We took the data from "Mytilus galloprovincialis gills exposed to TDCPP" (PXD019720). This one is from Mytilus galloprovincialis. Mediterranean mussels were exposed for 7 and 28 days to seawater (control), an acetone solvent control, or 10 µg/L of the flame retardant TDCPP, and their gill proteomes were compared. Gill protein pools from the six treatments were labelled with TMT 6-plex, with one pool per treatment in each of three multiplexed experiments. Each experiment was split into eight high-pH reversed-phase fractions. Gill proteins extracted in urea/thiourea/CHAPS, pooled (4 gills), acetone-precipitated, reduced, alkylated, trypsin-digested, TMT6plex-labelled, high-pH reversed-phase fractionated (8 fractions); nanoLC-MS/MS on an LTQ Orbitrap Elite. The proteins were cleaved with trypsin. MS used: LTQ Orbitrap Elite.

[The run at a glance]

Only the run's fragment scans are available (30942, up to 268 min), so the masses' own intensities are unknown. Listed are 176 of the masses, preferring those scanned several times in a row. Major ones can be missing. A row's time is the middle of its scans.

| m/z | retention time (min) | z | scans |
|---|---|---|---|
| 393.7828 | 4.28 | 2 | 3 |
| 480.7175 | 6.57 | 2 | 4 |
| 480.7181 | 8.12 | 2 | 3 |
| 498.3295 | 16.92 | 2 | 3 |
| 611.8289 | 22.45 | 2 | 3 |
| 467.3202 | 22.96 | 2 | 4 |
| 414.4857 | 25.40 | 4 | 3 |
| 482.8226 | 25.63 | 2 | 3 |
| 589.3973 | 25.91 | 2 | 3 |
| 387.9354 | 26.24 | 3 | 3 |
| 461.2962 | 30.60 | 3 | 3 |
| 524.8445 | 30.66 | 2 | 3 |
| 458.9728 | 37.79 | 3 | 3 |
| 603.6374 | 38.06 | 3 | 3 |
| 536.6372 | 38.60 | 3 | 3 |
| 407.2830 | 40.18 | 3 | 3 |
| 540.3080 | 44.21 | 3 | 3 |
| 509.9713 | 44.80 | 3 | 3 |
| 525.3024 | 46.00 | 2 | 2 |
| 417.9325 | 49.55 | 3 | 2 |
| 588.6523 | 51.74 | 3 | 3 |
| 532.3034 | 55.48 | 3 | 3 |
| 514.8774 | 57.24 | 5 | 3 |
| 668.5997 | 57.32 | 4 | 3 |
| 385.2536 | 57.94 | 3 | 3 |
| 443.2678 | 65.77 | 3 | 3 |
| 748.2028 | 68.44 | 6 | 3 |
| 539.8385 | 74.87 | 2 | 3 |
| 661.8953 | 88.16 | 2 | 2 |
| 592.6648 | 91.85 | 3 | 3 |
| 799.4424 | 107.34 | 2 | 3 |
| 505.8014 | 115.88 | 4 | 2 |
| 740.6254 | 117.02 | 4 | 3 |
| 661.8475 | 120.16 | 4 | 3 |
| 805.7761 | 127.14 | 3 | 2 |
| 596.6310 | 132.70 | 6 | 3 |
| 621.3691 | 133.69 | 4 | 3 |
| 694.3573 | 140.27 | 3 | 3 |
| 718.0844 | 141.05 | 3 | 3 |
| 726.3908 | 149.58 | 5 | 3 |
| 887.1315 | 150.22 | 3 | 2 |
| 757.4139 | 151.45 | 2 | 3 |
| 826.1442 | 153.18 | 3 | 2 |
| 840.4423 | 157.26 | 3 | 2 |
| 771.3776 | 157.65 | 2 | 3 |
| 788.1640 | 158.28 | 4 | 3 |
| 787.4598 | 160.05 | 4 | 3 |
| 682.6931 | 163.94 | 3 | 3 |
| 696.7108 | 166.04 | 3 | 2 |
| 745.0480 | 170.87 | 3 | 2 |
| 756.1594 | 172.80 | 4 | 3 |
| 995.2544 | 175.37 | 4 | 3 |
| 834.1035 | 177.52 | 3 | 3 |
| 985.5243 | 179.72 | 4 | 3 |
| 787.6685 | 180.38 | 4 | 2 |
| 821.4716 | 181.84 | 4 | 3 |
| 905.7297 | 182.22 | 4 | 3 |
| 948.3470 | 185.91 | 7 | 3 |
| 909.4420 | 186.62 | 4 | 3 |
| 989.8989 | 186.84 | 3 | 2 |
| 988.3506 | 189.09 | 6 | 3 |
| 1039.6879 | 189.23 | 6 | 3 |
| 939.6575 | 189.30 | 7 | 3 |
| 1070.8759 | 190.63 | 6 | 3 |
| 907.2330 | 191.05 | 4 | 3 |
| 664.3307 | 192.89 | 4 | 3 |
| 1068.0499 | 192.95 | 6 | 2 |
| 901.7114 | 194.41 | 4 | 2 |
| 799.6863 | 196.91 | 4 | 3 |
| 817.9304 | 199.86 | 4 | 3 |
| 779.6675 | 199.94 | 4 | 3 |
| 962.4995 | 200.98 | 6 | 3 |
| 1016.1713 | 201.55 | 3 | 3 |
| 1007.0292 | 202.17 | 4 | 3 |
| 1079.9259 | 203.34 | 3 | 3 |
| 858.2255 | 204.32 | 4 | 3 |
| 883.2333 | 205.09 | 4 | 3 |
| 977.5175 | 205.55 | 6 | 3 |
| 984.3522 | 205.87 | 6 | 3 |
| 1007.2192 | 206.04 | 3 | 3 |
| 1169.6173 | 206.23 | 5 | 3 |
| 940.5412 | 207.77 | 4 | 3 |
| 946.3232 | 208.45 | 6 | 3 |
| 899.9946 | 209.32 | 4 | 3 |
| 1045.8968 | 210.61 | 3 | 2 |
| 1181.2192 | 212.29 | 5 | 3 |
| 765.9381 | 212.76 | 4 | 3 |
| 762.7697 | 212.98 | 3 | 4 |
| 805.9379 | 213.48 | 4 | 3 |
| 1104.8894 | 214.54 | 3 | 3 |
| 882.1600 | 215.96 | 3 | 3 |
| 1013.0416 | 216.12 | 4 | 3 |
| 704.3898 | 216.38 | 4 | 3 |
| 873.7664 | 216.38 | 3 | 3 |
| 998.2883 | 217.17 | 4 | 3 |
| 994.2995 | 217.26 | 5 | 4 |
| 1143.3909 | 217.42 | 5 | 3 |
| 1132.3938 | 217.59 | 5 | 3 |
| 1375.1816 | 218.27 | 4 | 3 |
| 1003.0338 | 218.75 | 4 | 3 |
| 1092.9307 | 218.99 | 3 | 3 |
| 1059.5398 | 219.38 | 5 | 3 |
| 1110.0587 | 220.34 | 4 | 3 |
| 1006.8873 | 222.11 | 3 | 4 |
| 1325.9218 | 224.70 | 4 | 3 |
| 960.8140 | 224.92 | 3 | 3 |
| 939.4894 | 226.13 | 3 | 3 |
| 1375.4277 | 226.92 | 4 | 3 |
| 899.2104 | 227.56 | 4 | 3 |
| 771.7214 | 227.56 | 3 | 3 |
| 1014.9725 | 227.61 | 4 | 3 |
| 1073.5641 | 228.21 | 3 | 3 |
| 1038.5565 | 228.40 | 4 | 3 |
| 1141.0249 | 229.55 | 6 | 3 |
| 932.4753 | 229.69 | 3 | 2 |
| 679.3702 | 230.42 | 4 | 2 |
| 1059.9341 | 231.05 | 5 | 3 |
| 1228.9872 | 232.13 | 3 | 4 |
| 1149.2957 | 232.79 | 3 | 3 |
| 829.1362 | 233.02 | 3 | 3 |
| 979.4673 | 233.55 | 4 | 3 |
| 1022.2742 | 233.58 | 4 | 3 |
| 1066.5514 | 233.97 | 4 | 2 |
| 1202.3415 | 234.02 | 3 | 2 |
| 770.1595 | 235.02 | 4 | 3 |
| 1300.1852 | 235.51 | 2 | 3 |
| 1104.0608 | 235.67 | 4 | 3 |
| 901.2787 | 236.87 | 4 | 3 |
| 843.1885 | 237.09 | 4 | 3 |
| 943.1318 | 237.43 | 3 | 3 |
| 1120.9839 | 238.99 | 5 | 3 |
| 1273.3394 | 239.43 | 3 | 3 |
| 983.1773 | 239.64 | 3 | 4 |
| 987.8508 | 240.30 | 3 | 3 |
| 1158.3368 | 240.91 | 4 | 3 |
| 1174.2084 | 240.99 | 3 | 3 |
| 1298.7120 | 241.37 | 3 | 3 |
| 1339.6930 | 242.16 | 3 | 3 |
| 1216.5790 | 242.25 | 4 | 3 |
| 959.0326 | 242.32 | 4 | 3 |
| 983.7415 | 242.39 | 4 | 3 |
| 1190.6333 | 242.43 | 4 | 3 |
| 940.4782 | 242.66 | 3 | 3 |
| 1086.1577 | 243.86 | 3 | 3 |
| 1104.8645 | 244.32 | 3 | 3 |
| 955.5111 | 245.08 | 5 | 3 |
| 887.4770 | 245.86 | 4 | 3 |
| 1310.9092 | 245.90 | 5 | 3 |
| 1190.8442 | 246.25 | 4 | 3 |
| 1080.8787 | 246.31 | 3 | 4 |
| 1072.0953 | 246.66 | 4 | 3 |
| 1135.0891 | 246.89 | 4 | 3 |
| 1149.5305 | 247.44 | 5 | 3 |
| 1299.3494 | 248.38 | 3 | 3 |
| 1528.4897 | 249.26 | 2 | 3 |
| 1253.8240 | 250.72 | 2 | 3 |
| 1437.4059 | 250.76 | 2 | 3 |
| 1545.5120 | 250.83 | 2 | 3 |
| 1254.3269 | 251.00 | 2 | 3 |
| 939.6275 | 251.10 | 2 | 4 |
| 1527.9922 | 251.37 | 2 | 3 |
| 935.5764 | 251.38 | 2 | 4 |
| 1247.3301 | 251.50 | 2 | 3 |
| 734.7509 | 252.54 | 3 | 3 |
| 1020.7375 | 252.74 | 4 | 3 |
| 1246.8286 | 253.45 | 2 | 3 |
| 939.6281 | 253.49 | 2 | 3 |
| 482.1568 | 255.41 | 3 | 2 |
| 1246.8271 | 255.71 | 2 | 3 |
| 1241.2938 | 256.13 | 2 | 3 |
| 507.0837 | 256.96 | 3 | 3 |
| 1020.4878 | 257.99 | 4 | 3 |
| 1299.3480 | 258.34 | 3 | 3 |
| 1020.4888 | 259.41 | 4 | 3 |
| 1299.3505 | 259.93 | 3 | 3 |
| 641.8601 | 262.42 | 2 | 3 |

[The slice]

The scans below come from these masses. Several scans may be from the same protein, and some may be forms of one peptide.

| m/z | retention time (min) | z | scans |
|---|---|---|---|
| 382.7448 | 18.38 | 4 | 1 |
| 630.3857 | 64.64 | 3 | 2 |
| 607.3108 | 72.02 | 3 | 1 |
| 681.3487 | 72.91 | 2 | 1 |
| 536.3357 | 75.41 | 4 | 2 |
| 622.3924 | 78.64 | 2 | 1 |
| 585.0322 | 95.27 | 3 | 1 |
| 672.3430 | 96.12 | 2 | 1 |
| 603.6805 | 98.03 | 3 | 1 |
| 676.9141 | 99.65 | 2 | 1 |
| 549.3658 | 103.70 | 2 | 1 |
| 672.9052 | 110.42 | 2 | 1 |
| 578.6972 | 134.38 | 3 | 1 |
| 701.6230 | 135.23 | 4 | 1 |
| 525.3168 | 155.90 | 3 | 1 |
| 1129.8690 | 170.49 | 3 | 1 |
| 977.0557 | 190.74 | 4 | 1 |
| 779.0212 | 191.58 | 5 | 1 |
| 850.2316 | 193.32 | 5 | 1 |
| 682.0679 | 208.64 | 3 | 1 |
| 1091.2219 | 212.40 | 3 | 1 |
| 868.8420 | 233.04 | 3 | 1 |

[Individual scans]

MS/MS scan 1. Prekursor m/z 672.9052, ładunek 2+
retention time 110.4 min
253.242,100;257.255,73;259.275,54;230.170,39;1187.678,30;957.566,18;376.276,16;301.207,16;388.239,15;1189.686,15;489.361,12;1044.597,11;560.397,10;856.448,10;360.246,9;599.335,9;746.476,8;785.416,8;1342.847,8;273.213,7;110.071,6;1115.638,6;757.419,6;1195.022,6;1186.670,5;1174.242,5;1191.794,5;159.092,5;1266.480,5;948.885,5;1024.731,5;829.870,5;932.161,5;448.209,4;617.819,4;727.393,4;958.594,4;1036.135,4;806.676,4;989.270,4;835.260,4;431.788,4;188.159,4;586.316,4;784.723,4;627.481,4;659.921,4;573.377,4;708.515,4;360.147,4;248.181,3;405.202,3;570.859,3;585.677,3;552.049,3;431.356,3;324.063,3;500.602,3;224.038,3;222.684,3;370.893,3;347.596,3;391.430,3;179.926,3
Peptide candidates: {"(tmt)-ASPNWALK(tmt)": "highly likely"}
From: VWFA domain-containing protein (MGAL_10B084204, A0A8B6ELA5)
Peak identities: 159.092 is W immonium, 230.170 is intact tag, 273.213 is a1, 301.207 is b1, 360.246 is a2, 376.276 is y1, 388.239 is b2, 489.361 is y2, 560.397 is y3, 599.335 is b4, 746.476 is y4, 757.419 is a5, 785.416 is b5, 856.448 is b6, 957.566 is y6, 1044.597 is y7

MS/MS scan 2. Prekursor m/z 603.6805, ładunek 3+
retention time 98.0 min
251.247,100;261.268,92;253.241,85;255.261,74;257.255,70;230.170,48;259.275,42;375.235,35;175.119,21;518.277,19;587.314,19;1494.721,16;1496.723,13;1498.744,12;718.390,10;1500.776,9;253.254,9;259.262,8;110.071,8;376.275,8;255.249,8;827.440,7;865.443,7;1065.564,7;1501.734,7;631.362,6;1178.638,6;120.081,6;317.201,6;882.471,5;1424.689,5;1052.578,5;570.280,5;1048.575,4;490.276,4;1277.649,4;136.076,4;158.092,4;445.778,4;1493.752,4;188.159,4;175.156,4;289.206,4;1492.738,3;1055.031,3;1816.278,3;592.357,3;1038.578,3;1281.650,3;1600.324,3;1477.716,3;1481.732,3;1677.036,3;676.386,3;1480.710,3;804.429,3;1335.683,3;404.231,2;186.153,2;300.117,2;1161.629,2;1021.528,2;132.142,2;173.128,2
Peptide candidates: {"(tmt)-SSNISFK(tmt)PDSLR": "almost certain"}
From: Tektin (MGAL_10B039022, A0A8B6CY60)
Peak identities: 120.081 is F immonium, 158.092 is y1-NH3, 175.119 is y1, 230.170 is intact tag, 289.206 is a1, 317.201 is b1, 375.235 is y3, 404.231 is b2, 490.276 is a3, 518.277 is b3, 587.314 is y5, 631.362 is b4, 718.390 is b5

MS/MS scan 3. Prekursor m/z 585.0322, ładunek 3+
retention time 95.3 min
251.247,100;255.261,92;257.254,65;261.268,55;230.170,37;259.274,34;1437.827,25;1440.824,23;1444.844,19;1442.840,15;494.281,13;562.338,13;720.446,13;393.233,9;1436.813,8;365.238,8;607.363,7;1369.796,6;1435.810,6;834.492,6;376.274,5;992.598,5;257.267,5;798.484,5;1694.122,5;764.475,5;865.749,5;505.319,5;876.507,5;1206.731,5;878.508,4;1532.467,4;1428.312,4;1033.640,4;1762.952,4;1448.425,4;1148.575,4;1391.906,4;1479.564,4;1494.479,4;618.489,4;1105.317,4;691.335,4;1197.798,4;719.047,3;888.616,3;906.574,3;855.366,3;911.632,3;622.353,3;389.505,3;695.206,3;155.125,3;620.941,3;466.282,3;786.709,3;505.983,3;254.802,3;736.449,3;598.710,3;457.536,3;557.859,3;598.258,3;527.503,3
Peptide candidates: {"(tmt)-YTILNK(tmt)GEK(tmt)": "highly likely"}
From: Cytochrome c oxidase subunit 5b (MGAL_10B081062, A0A8B6G281)
Peak identities: 230.170 is intact tag, 365.238 is a1, 376.274 is y1, 393.233 is b1, 466.282 is a2, 494.281 is b2, 505.319 is y2, 562.338 is y3, 607.363 is b3, 720.446 is b4, 834.492 is b5, 1033.640 is y5

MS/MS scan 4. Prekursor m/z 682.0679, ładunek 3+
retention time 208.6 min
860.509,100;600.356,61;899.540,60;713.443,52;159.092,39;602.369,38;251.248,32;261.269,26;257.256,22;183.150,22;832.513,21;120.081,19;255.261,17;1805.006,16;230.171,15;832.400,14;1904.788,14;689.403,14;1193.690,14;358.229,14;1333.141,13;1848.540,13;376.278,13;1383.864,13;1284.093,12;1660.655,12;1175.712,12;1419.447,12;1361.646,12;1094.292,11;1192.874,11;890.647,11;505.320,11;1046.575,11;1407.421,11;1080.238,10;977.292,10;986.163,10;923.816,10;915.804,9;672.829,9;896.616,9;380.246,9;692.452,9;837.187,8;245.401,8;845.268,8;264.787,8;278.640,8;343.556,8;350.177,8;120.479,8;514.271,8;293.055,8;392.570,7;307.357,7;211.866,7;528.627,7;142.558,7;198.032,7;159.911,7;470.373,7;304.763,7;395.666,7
Peptide candidates: {"(tmt)-QLEIFWVPLSPEK(tmt)": "almost certain"}
From: Ubiquitin carboxyl-terminal hydrolase (MGAL_10B046550, A0A8B6DHW2)
Peak identities: 120.081 is F immonium, 159.092 is W immonium, 230.171 is intact tag, 358.229 is b1, 376.278 is y1, 505.320 is y2, 600.356 is b3, 602.369 is y3, 689.403 is y4, 713.443 is b4, 832.513 is a5, 860.509 is b5, 899.540 is y6, 1046.575 is b6

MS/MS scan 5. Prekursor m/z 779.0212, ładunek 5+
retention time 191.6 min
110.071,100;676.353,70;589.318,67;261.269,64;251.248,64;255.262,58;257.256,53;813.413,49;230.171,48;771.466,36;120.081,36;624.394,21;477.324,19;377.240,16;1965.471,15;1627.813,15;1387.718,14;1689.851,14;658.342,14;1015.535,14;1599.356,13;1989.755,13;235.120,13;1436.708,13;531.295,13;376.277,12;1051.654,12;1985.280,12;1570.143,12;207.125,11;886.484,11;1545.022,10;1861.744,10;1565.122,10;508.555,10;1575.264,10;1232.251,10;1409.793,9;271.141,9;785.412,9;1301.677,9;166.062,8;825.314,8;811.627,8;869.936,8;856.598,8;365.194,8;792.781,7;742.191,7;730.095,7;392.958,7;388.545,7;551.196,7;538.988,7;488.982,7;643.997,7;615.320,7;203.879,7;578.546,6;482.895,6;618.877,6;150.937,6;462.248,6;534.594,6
Peptide candidates: {"(tmt)-FPDSHQLFVGNLPHNITEK(tmt)ELEDFFTK(tmt) via the M+1 peak": "highly likely"}
From: Uncharacterized protein (MGAL_10B020945, A0A8B6FME8)
Peak identities: 110.071 is H immonium, 120.081 is F immonium, 207.125 is int. PH-CO, 230.171 is intact tag, 235.120 is int. PH, 271.141 is int. VGN, 365.194 is int. HNI, 376.277 is y1, 377.240 is b1, 462.248 is int. NLPH, 477.324 is y2, 589.318 is b3, 624.394 is y3, 658.342 is b4-H2O, 676.353 is b4, 771.466 is y4, 785.412 is a5, 813.413 is b5, 886.484 is y5, 1015.535 is y6, 1599.356 is y23-NH3++

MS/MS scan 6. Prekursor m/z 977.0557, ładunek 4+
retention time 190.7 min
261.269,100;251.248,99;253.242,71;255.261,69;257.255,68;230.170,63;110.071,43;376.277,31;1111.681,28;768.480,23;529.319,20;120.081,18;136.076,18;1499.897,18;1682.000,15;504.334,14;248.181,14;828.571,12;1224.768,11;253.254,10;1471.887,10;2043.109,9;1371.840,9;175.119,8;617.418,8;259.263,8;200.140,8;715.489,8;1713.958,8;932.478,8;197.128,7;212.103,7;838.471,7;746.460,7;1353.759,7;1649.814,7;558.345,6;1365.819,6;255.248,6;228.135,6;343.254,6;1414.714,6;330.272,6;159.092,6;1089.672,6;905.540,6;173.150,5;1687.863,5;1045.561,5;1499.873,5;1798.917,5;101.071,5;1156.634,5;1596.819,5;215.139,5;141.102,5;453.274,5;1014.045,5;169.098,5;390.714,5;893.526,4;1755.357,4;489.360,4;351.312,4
Peptide candidates: {"(tmt)-AGK(tmt)LPGEIFQVTYSLEYGQDK(tmt)FEIQK(tmt)": "almost certain"}
From: Adenine phosphoribosyltransferase (MGAL_10B051892, A0A8B6F1T7)
Peak identities: 101.071 is Q immonium, 120.081 is F immonium, 136.076 is Y immonium, 230.170 is intact tag, 376.277 is y1, 504.334 is y2, 617.418 is y3, 715.489 is b3, 746.460 is y4, 828.571 is b4, 893.526 is y5, 1111.681 is b7, 1224.768 is b8, 1365.819 is y7, 1371.840 is b9, 1499.897 is b10, 1682.000 is b12-H2O, 1713.958 is y10, 2043.109 is y13

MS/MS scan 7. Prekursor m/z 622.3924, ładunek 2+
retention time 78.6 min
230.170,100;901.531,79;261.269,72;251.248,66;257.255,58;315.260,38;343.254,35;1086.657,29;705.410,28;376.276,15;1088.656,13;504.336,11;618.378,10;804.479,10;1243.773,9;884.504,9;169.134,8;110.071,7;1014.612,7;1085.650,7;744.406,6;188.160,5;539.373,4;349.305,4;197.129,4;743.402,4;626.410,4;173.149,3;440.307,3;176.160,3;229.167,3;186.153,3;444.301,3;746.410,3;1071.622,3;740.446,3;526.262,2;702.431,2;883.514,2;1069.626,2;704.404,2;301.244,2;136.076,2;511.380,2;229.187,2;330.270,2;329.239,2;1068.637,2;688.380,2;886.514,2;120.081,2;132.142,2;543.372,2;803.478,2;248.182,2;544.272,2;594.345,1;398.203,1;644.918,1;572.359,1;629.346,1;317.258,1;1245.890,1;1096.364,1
Peptide candidates: {"(tmt)-LPVSNQK(tmt)": "almost certain"}
From: Uncharacterized protein (MGAL_10B020945, A0A8B6FME8)
Peak identities: 230.170 is intact tag, 315.260 is a1, 343.254 is b1, 376.276 is y1, 398.203 is int. PVSN, 440.307 is b2, 504.336 is y2, 511.380 is a3, 526.262 is int. PVSNQ, 539.373 is b3, 618.378 is y3, 626.410 is b4, 688.380 is y4-NH3, 705.410 is y4, 740.446 is b5, 804.479 is y5, 883.514 is y6-H2O, 884.504 is y6-NH3, 901.531 is y6, 1243.773 is precursor

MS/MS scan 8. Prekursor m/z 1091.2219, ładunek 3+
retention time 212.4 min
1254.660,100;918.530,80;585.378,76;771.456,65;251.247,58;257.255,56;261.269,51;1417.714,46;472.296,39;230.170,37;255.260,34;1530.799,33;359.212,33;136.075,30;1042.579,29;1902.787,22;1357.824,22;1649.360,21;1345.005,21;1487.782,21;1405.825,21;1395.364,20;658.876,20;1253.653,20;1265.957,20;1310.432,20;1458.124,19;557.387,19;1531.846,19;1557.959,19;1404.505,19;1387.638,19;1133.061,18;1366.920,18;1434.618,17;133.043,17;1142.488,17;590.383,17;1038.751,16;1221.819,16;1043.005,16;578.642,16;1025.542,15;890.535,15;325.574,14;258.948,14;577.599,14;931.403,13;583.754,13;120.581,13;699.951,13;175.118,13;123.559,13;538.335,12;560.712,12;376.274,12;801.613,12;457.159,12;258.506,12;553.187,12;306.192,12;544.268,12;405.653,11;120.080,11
Peptide candidates: {"(tmt)-ELLWFYQDGC(cam)SLIYPDK(tmt)FEAYR": "highly likely"}
From: Proline iminopeptidase (MGAL_10B006652, A0A8B6FIV8)
Peak identities: 120.080 is F immonium, 133.043 is C(cam) immonium, 136.075 is Y immonium, 175.118 is y1, 230.170 is intact tag, 359.212 is b1, 472.296 is b2, 557.387 is a3, 585.378 is b3, 771.456 is b4, 918.530 is b5, 1025.542 is y6-NH3, 1042.579 is y6, 1254.660 is y8, 1417.714 is y9, 1530.799 is y10

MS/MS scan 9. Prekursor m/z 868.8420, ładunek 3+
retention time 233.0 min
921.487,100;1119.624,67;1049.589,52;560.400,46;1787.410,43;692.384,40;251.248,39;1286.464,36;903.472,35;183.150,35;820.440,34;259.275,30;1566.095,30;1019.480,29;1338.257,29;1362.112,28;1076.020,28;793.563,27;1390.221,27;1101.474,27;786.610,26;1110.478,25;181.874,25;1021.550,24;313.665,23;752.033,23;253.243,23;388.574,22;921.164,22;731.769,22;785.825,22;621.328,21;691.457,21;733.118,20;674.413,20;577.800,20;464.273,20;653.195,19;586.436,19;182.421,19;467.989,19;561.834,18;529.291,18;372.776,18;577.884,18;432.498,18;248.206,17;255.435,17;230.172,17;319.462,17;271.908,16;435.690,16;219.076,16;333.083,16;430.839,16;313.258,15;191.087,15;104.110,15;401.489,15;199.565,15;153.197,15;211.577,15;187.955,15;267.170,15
Peptide candidates: {"(tmt)-AYLDQTVVPILLN(deam)GMSVLAK(tmt)": "about even"}
From: Protein dpy-30 homolog (MGAL_10B044508, A0A8B6BZA3), if the peptide is right
Peak identities: 230.172 is intact tag, 464.273 is b2, 560.400 is y3, 692.384 is b4, 820.440 is b5, 903.472 is b6-H2O, 921.487 is b6, 1049.589 is y8, 1119.624 is b8

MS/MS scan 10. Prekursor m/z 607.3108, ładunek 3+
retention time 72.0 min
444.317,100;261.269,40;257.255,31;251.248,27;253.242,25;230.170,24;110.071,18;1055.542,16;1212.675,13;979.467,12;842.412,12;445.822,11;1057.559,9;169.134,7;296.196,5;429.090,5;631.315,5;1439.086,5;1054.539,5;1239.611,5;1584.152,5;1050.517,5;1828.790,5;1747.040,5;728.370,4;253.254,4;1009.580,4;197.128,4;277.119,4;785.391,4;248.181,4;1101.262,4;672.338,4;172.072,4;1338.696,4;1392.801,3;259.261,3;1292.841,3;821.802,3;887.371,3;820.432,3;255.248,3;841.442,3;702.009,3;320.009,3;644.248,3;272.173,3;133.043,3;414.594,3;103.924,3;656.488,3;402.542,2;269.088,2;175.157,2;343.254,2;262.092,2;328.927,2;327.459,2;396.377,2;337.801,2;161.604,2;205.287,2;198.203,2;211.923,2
Peptide candidates: {"NGNPVVFIHGGPGGGTSPR": "highly likely"}
From: Proline iminopeptidase (MGAL_10B006652, A0A8B6FIV8)
Peak identities: 110.071 is H immonium, 172.072 is b2, 269.088 is b3-NH3, 272.173 is y2, 631.315 is y7, 672.338 is b15-NH3++, 728.370 is b7, 785.391 is y9, 841.442 is b8, 842.412 is y10, 979.467 is y11, 1239.611 is y13, 1338.696 is y14

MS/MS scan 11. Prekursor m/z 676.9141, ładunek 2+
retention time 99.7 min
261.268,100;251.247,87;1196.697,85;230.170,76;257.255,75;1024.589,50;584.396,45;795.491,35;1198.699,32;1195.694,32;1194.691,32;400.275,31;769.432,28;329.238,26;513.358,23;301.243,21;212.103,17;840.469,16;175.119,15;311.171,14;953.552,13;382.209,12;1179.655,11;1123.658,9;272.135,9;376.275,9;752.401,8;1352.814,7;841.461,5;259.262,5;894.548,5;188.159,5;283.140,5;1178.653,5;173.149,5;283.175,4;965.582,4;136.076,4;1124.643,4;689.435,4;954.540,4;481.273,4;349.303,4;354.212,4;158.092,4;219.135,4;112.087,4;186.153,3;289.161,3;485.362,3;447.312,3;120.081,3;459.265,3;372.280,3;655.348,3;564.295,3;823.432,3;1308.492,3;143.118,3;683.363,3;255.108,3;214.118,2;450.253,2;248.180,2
Peptide candidates: {"(tmt)-VAIAPNVAVNR": "almost certain"}
From: Intraflagellar transport protein 43 (MGAL_10B088271, A0A8B6H4N7)
Peak identities: 112.087 is R-NH3 immonium, 158.092 is y1-NH3, 175.119 is y1, 230.170 is intact tag, 272.135 is y2-NH3, 283.140 is int. APN, 289.161 is y2, 301.243 is a1, 311.171 is int. PNV, 329.238 is b1, 372.280 is a2, 382.209 is int. APNV, 400.275 is b2, 459.265 is y4, 481.273 is int. PNVAV, 485.362 is a3, 513.358 is b3, 584.396 is b4, 655.348 is y6-NH3, 752.401 is y7-NH3, 769.432 is y7, 795.491 is b6, 840.469 is y8, 953.552 is y9, 1024.589 is y10, 1352.814 is precursor

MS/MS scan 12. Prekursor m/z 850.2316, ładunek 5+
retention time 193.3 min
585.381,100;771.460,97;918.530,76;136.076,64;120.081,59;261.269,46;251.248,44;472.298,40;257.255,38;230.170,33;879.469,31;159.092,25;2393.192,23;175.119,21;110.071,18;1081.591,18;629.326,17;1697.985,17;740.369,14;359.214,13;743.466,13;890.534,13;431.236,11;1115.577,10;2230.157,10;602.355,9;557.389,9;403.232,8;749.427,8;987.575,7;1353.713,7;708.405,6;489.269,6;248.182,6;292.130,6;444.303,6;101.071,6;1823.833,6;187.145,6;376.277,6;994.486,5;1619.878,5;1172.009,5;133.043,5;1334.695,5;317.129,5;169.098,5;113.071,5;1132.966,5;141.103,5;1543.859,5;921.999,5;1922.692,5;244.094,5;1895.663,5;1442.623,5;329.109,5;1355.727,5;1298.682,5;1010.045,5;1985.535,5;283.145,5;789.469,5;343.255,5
Compared with scan 8, the neutral mass is about 975.48 Da heavier. Recurring here: scan 8's b1, b2, b3, b4, b5 and y1. Moved by the same mass: scan 8's y8 to 2230.157 (y16 here), y9 to 2393.192 (y17 here).
Peptide candidates: {"(tmt)-ELLWFYQDGC(cam)SLIYPDK(tmt)FEAYRDHIPEVER": "highly likely"}
From: Proline iminopeptidase (MGAL_10B006652, A0A8B6FIV8)
Peak identities: 101.071 is Q immonium, 110.071 is H immonium, 120.081 is F immonium, 133.043 is C(cam) immonium, 136.076 is Y immonium, 159.092 is W immonium, 175.119 is y1, 230.170 is intact tag, 244.094 is int. QD, 292.130 is int. YQ, 359.214 is b1, 403.232 is y3, 431.236 is y7-H2O++, 444.303 is a2, 472.298 is b2, 557.389 is a3, 585.381 is b3, 629.326 is y5, 743.466 is a4, 771.460 is b4, 879.469 is y7, 890.534 is a5, 918.530 is b5, 1081.591 is b6, 1115.577 is y16++, 1353.713 is y20++, 2230.157 is y16, 2393.192 is y17

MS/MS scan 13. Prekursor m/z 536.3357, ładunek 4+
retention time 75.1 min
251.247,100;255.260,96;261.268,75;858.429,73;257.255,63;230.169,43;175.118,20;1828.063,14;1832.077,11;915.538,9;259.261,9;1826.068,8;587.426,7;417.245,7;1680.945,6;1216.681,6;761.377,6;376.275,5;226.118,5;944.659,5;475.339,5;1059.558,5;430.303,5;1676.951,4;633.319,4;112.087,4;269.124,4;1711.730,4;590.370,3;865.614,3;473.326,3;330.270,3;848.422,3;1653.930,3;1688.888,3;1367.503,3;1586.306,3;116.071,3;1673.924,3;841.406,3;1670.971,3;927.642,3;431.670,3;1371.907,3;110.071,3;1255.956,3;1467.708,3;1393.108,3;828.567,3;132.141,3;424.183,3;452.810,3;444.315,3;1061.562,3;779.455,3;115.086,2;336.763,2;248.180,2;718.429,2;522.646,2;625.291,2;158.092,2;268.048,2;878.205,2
Peptide candidates: {"(tmt)-K(tmt)LQVK(tmt)PQSELER": "almost certain"}
From: Tektin (MGAL_10B039022, A0A8B6CY60)
Peak identities: 112.087 is R-NH3 immonium, 158.092 is y1-NH3, 175.118 is y1, 230.169 is intact tag, 417.245 is y3, 587.426 is b1, 633.319 is y5, 761.377 is y6, 828.567 is b3, 841.406 is y7-NH3, 858.429 is y7, 927.642 is b4

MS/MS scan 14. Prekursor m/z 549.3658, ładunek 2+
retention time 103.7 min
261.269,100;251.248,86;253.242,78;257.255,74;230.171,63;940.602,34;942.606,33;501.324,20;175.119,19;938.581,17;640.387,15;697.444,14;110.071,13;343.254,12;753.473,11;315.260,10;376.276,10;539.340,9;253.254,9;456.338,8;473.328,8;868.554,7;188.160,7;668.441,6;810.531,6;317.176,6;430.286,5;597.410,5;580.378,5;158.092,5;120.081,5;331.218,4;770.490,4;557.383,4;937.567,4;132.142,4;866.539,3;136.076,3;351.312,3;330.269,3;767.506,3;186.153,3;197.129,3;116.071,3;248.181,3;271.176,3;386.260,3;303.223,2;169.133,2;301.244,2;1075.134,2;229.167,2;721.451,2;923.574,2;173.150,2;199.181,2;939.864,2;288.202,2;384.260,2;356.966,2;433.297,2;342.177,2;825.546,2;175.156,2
Peptide candidates: {"(tmt)-TVAPVLIR": "highly likely"}
From: MRH domain-containing protein (MGAL_10B020092, A0A8B6GV17)
Peak identities: 158.092 is y1-NH3, 175.119 is y1, 230.171 is intact tag, 271.176 is y2-NH3, 288.202 is y2, 303.223 is a1, 331.218 is b1, 384.260 is y7++, 430.286 is b2, 473.328 is a3, 501.324 is b3, 580.378 is y5-NH3, 597.410 is y5, 668.441 is y6, 697.444 is b5, 767.506 is y7, 810.531 is b6

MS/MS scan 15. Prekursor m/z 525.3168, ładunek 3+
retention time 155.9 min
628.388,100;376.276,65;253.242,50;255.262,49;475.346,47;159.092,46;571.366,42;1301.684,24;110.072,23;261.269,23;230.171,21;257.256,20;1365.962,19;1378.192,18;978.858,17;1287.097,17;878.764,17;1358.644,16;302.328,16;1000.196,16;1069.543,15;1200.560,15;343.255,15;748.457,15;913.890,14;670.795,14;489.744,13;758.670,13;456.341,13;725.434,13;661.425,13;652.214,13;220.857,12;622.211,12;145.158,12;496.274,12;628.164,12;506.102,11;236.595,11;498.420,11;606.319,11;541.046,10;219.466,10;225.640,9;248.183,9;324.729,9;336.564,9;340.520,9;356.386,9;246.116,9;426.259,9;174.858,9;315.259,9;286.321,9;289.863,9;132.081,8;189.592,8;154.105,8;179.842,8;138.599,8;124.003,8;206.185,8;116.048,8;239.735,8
Peptide candidates: {"(tmt)-ILDGPTSWVK(tmt)": "almost certain"}
From: NADH dehydrogenase [ubiquinone] 1 beta subcomplex subunit 10 (MGAL_10B075031, A0A8B6D4L4)
Peak identities: 159.092 is W immonium, 230.171 is intact tag, 315.259 is a1, 343.255 is b1, 376.276 is y1, 456.341 is b2, 475.346 is y2, 571.366 is b3, 628.388 is b4, 661.425 is y3, 725.434 is b5, 748.457 is y4

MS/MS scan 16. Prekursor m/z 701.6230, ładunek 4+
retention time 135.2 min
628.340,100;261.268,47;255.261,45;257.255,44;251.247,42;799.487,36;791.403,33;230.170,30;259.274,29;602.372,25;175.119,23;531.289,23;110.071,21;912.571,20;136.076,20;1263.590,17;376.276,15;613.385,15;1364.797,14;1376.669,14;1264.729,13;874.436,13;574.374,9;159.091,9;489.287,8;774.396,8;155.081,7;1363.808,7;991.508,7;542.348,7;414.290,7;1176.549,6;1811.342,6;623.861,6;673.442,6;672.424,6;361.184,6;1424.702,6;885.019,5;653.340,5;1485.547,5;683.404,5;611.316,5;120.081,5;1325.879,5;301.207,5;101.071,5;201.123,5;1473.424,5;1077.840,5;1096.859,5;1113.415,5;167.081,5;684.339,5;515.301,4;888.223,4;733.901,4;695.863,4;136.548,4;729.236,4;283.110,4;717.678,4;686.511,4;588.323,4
Peptide candidates: {"(tmt)-K(tmt)DLYANTVLSGGSTM(ox)YPGIADR": "highly likely"}
From: Actin (MGAL_10B092169A, A0A8B6GYR0)
Peak identities: 136.076 is Y immonium, 175.119 is y1, 230.170 is intact tag, 361.184 is y3, 531.289 is y5, 611.316 is y6-NH3, 623.861 is b7-H2O++, 628.340 is y6, 791.403 is y7, 874.436 is y8-CH4SO, 1263.590 is y13-CH4SO, 1264.729 is b7, 1363.808 is b8

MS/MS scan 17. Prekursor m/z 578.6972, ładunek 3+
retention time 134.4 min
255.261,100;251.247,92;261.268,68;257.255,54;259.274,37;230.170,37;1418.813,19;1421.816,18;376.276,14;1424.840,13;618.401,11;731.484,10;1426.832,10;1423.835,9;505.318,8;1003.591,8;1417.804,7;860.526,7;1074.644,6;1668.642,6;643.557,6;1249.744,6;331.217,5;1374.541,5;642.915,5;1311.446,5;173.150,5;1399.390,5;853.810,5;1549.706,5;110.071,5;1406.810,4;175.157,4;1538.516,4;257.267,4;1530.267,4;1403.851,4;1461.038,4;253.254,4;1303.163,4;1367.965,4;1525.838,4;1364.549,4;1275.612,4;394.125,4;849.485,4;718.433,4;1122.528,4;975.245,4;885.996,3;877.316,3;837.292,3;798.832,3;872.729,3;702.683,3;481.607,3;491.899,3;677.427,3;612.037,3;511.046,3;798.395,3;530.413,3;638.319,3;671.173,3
Peptide candidates: {"(tmt)-TWK(tmt)EILEK(tmt)": "highly likely"}
From: Tektin (MGAL_10B039022, A0A8B6CY60)
Peak identities: 230.170 is intact tag, 331.217 is b1, 376.276 is y1, 505.318 is y2, 618.401 is y3, 731.484 is y4, 860.526 is y5, 1003.591 is b4, 1403.851 is y7

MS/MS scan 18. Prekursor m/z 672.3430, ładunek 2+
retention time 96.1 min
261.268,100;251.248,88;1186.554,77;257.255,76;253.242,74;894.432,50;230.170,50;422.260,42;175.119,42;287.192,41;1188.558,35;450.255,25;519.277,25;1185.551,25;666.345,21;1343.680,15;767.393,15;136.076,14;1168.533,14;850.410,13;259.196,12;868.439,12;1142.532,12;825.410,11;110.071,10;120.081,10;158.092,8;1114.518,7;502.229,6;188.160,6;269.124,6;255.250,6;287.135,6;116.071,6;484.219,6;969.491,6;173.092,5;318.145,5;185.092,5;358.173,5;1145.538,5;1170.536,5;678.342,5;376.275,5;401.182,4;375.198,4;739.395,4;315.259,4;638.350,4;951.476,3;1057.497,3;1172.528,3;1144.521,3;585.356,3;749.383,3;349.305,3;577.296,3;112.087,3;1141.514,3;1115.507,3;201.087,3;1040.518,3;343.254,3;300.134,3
Peptide candidates: {"(tmt)-GYS(-h2o)FTTTAER": "highly likely"}
From: Actin (MGAL_10B092169A, A0A8B6GYR0)
Peak identities: 112.087 is R-NH3 immonium, 120.081 is F immonium, 136.076 is Y immonium, 158.092 is y1-NH3, 175.119 is y1, 230.170 is intact tag, 259.196 is a1, 287.135 is y2-NH3, 287.192 is b1, 300.134 is int. S(-h2o)FT-H2O, 318.145 is int. S(-h2o)FT, 358.173 is y3-NH3, 375.198 is y3, 422.260 is a2, 450.255 is b2, 519.277 is b3, 577.296 is y5, 638.350 is a4, 666.345 is b4, 678.342 is y6, 739.395 is a5, 749.383 is b5-H2O, 767.393 is b5, 825.410 is y7, 868.439 is b6, 894.432 is y8, 951.476 is b7-H2O, 969.491 is b7, 1040.518 is b8, 1057.497 is y9, 1343.680 is precursor

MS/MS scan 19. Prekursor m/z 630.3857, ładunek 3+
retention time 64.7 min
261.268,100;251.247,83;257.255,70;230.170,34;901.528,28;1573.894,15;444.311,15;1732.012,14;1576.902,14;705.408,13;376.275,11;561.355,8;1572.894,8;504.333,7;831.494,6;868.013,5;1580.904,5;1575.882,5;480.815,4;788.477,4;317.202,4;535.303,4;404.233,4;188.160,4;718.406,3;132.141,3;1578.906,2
Compared with scan 7, the neutral mass is about 645.37 Da heavier. Recurring here: scan 7's y1, y2, y4 and y6.
Peptide candidates: {"(tmt)-SSGGK(tmt)LPVSNQK(tmt)": "highly likely"}
From: Uncharacterized protein (MGAL_10B020945, A0A8B6FME8)
Peak identities: 230.170 is intact tag, 317.202 is b1, 376.275 is y1, 404.233 is b2, 504.333 is y2, 705.408 is y4, 901.528 is y6

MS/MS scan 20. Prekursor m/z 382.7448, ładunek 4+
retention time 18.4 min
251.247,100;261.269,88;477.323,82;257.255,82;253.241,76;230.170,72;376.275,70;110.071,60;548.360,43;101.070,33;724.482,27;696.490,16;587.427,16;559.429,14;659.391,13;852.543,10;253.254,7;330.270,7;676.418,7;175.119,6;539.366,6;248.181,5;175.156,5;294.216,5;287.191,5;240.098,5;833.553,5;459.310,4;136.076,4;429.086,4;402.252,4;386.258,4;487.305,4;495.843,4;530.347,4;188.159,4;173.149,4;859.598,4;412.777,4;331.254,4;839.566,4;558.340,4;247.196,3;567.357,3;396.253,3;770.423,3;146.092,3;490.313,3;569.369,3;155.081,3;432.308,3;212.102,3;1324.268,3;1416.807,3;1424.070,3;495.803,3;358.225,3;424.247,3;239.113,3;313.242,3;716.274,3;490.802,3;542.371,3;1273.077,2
Peptide candidates: {"(tmt)-K(tmt)HQQATK(tmt)": "almost certain"}
From: Ubiquitin carboxyl-terminal hydrolase (MGAL_10B046550, A0A8B6DHW2)
Peak identities: 101.070 is Q immonium, 110.071 is H immonium, 230.170 is intact tag, 294.216 is b1++, 376.275 is y1, 459.310 is y2-H2O, 477.323 is y2, 490.802 is b4++, 530.347 is y3-H2O, 548.360 is y3, 559.429 is a1, 587.427 is b1, 659.391 is y4-NH3, 676.418 is y4, 696.490 is a2, 724.482 is b2, 852.543 is b3

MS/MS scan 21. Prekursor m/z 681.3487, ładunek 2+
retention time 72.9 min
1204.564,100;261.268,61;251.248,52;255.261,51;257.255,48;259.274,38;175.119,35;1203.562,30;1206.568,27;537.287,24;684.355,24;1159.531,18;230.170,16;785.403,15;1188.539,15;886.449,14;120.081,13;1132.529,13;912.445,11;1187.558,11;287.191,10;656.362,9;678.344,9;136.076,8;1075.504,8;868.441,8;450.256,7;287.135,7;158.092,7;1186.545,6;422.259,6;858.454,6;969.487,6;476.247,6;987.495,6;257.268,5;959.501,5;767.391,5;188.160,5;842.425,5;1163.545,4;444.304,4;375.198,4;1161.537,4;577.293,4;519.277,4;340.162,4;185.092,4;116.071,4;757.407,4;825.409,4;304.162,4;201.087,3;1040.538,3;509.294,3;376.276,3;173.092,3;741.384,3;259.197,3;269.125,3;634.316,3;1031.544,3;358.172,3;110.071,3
Relative to scan 18, the neutral mass is about 18.01 Da heavier. Recurring here: that scan's b1, b2, y1, y3, y5, y6 and y7. Moved by the same mass: that scan's b3 to 537.287, b4 to 684.355, b5 to 785.403, b6 to 886.449, b7 to 987.495.
Peptide candidates: {"(tmt)-GYSFTTTAER": "almost certain"}
From: Actin (MGAL_10B092169A, A0A8B6GYR0)
Peak identities: 120.081 is F immonium, 136.076 is Y immonium, 158.092 is y1-NH3, 175.119 is y1, 230.170 is intact tag, 259.197 is a1, 287.135 is y2-NH3, 287.191 is b1, 304.162 is y2, 358.172 is y3-NH3, 375.198 is y3, 422.259 is a2, 450.256 is b2, 476.247 is y4, 509.294 is a3, 519.277 is b3-H2O, 537.287 is b3, 577.293 is y5, 656.362 is a4, 678.344 is y6, 684.355 is b4, 757.407 is a5, 767.391 is b5-H2O, 785.403 is b5, 825.409 is y7, 858.454 is a6, 868.441 is b6-H2O, 886.449 is b6, 912.445 is y8, 959.501 is a7, 969.487 is b7-H2O, 987.495 is b7, 1075.504 is y9

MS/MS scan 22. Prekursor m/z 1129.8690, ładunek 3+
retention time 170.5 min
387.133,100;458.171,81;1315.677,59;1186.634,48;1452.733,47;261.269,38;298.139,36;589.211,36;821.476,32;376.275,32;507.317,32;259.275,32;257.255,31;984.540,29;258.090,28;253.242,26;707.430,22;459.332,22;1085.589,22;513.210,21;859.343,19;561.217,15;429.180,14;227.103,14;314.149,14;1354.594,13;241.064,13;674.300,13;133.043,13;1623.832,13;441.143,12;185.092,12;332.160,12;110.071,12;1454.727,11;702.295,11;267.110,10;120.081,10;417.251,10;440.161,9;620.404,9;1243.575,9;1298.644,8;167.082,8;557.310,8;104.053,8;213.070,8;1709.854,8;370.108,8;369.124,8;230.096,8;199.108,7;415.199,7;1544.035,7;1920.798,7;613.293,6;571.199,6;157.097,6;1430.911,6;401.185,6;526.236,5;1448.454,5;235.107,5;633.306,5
Peptide candidates: {"C(cam)PEAMLQPSFLGMESSGLHETTYNSIMK(tmt)": "almost certain"}
From: Actin (MGAL_10B092169A, A0A8B6GYR0)
Peak identities: 104.053 is M immonium, 110.071 is H immonium, 120.081 is F immonium, 133.043 is a1, 157.097 is int. PS-CO, 167.082 is int. PS-H2O, 185.092 is int. PS, 199.108 is int. PE-CO, 227.103 is int. PE, 230.096 is a2, 235.107 is int. SF, 258.090 is b2, 267.110 is int. HE, 298.139 is int. PEA, 314.149 is int. PSF-H2O, 332.160 is int. PSF, 369.124 is b3-H2O, 376.275 is y1, 387.133 is b3, 429.180 is int. PEAM, 440.161 is b4-H2O, 458.171 is b4, 507.317 is y2, 561.217 is a5, 571.199 is b5-H2O, 589.211 is b5, 620.404 is y3, 633.306 is int. PSFLGM, 674.300 is a6, 702.295 is b6, 707.430 is y4, 821.476 is y5, 984.540 is y6, 1085.589 is y7, 1186.634 is y8, 1298.644 is y9-NH3, 1315.677 is y9, 1452.733 is y10

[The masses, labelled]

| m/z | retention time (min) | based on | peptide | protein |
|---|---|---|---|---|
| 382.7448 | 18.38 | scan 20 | (tmt)-K(tmt)HQQATK(tmt) | Ubiquitin carboxyl-terminal hydrolase (A0A8B6DHW2) |
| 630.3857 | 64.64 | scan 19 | (tmt)-SSGGK(tmt)LPVSNQK(tmt) | Uncharacterized protein (A0A8B6FME8) |
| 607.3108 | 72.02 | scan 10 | NGNPVVFIHGGPGGGTSPR | Proline iminopeptidase (A0A8B6FIV8) |
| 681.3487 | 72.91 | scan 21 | (tmt)-GYSFTTTAER | Actin (A0A8B6GYR0) |
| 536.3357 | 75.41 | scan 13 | (tmt)-K(tmt)LQVK(tmt)PQSELER | Tektin (A0A8B6CY60) |
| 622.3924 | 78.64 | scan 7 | (tmt)-LPVSNQK(tmt) | Uncharacterized protein (A0A8B6FME8) |
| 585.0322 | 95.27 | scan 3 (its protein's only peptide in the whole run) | (tmt)-YTILNK(tmt)GEK(tmt) | Cytochrome c oxidase subunit 5b (A0A8B6G281) (rests on one peptide) |
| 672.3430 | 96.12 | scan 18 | (tmt)-GYS(-h2o)FTTTAER | Actin (A0A8B6GYR0) |
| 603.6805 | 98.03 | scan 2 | (tmt)-SSNISFK(tmt)PDSLR | Tektin (A0A8B6CY60) |
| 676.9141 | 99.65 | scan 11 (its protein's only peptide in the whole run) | (tmt)-VAIAPNVAVNR | Intraflagellar transport protein 43 (A0A8B6H4N7) (rests on one peptide) |
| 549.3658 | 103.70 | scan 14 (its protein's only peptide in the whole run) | (tmt)-TVAPVLIR | MRH domain-containing protein (A0A8B6GV17) (rests on one peptide) |
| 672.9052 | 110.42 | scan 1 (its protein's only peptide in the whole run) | (tmt)-ASPNWALK(tmt) | VWFA domain-containing protein (A0A8B6ELA5) (rests on one peptide) |
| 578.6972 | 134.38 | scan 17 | (tmt)-TWK(tmt)EILEK(tmt) | Tektin (A0A8B6CY60) |
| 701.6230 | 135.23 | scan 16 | (tmt)-K(tmt)DLYANTVLSGGSTM(ox)YPGIADR | Actin (A0A8B6GYR0) |
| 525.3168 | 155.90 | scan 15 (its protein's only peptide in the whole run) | (tmt)-ILDGPTSWVK(tmt) | NADH dehydrogenase [ubiquinone] 1 beta subcomplex subunit 10 (A0A8B6D4L4) (rests on one peptide) |
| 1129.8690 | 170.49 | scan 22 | C(cam)PEAMLQPSFLGMESSGLHETTYNSIMK(tmt) | Actin (A0A8B6GYR0) |
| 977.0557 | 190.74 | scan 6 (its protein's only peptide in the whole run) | (tmt)-AGK(tmt)LPGEIFQVTYSLEYGQDK(tmt)FEIQK(tmt) | Adenine phosphoribosyltransferase (A0A8B6F1T7) (rests on one peptide) |
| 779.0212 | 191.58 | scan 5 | (tmt)-FPDSHQLFVGNLPHNITEK(tmt)ELEDFFTK(tmt) via the M+1 peak | Uncharacterized protein (A0A8B6FME8) |
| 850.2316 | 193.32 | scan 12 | (tmt)-ELLWFYQDGC(cam)SLIYPDK(tmt)FEAYRDHIPEVER | Proline iminopeptidase (A0A8B6FIV8) |
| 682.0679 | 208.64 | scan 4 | (tmt)-QLEIFWVPLSPEK(tmt) | Ubiquitin carboxyl-terminal hydrolase (A0A8B6DHW2) |
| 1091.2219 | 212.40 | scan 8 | (tmt)-ELLWFYQDGC(cam)SLIYPDK(tmt)FEAYR | Proline iminopeptidase (A0A8B6FIV8) |
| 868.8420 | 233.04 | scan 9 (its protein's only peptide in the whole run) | (tmt)-AYLDQTVVPILLN(deam)GMSVLAK(tmt) (only a guess) | Protein dpy-30 homolog (A0A8B6BZA3), if the peptide is right (rests on one peptide) |

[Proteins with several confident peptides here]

- Scans 2, 13 and 17: 3 peptides of Tektin (MGAL_10B039022, A0A8B6CY60). These scans cover residues 72-79, 195-206 and 395-406 of its 422 residues.
- Scans 4 and 20: 2 peptides of Ubiquitin carboxyl-terminal hydrolase (MGAL_10B046550, A0A8B6DHW2). These scans cover residues 294-306 and 607-613 of its 749 residues.
- Scans 5, 7 and 19: 3 peptides of Uncharacterized protein (MGAL_10B020945, A0A8B6FME8). These scans cover residues 338-364 and 377-388 of its 486 residues.
- Scans 8, 10 and 12: 3 peptides of Proline iminopeptidase (MGAL_10B006652, A0A8B6FIV8). These scans cover residues 36-54 and 145-174 of its 318 residues.
- Scans 16, 18, 21 and 22: 3 peptides of Actin (MGAL_10B092169A, A0A8B6GYR0). These scans cover residues 198-207, 258-285 and 292-313 of its 948 residues.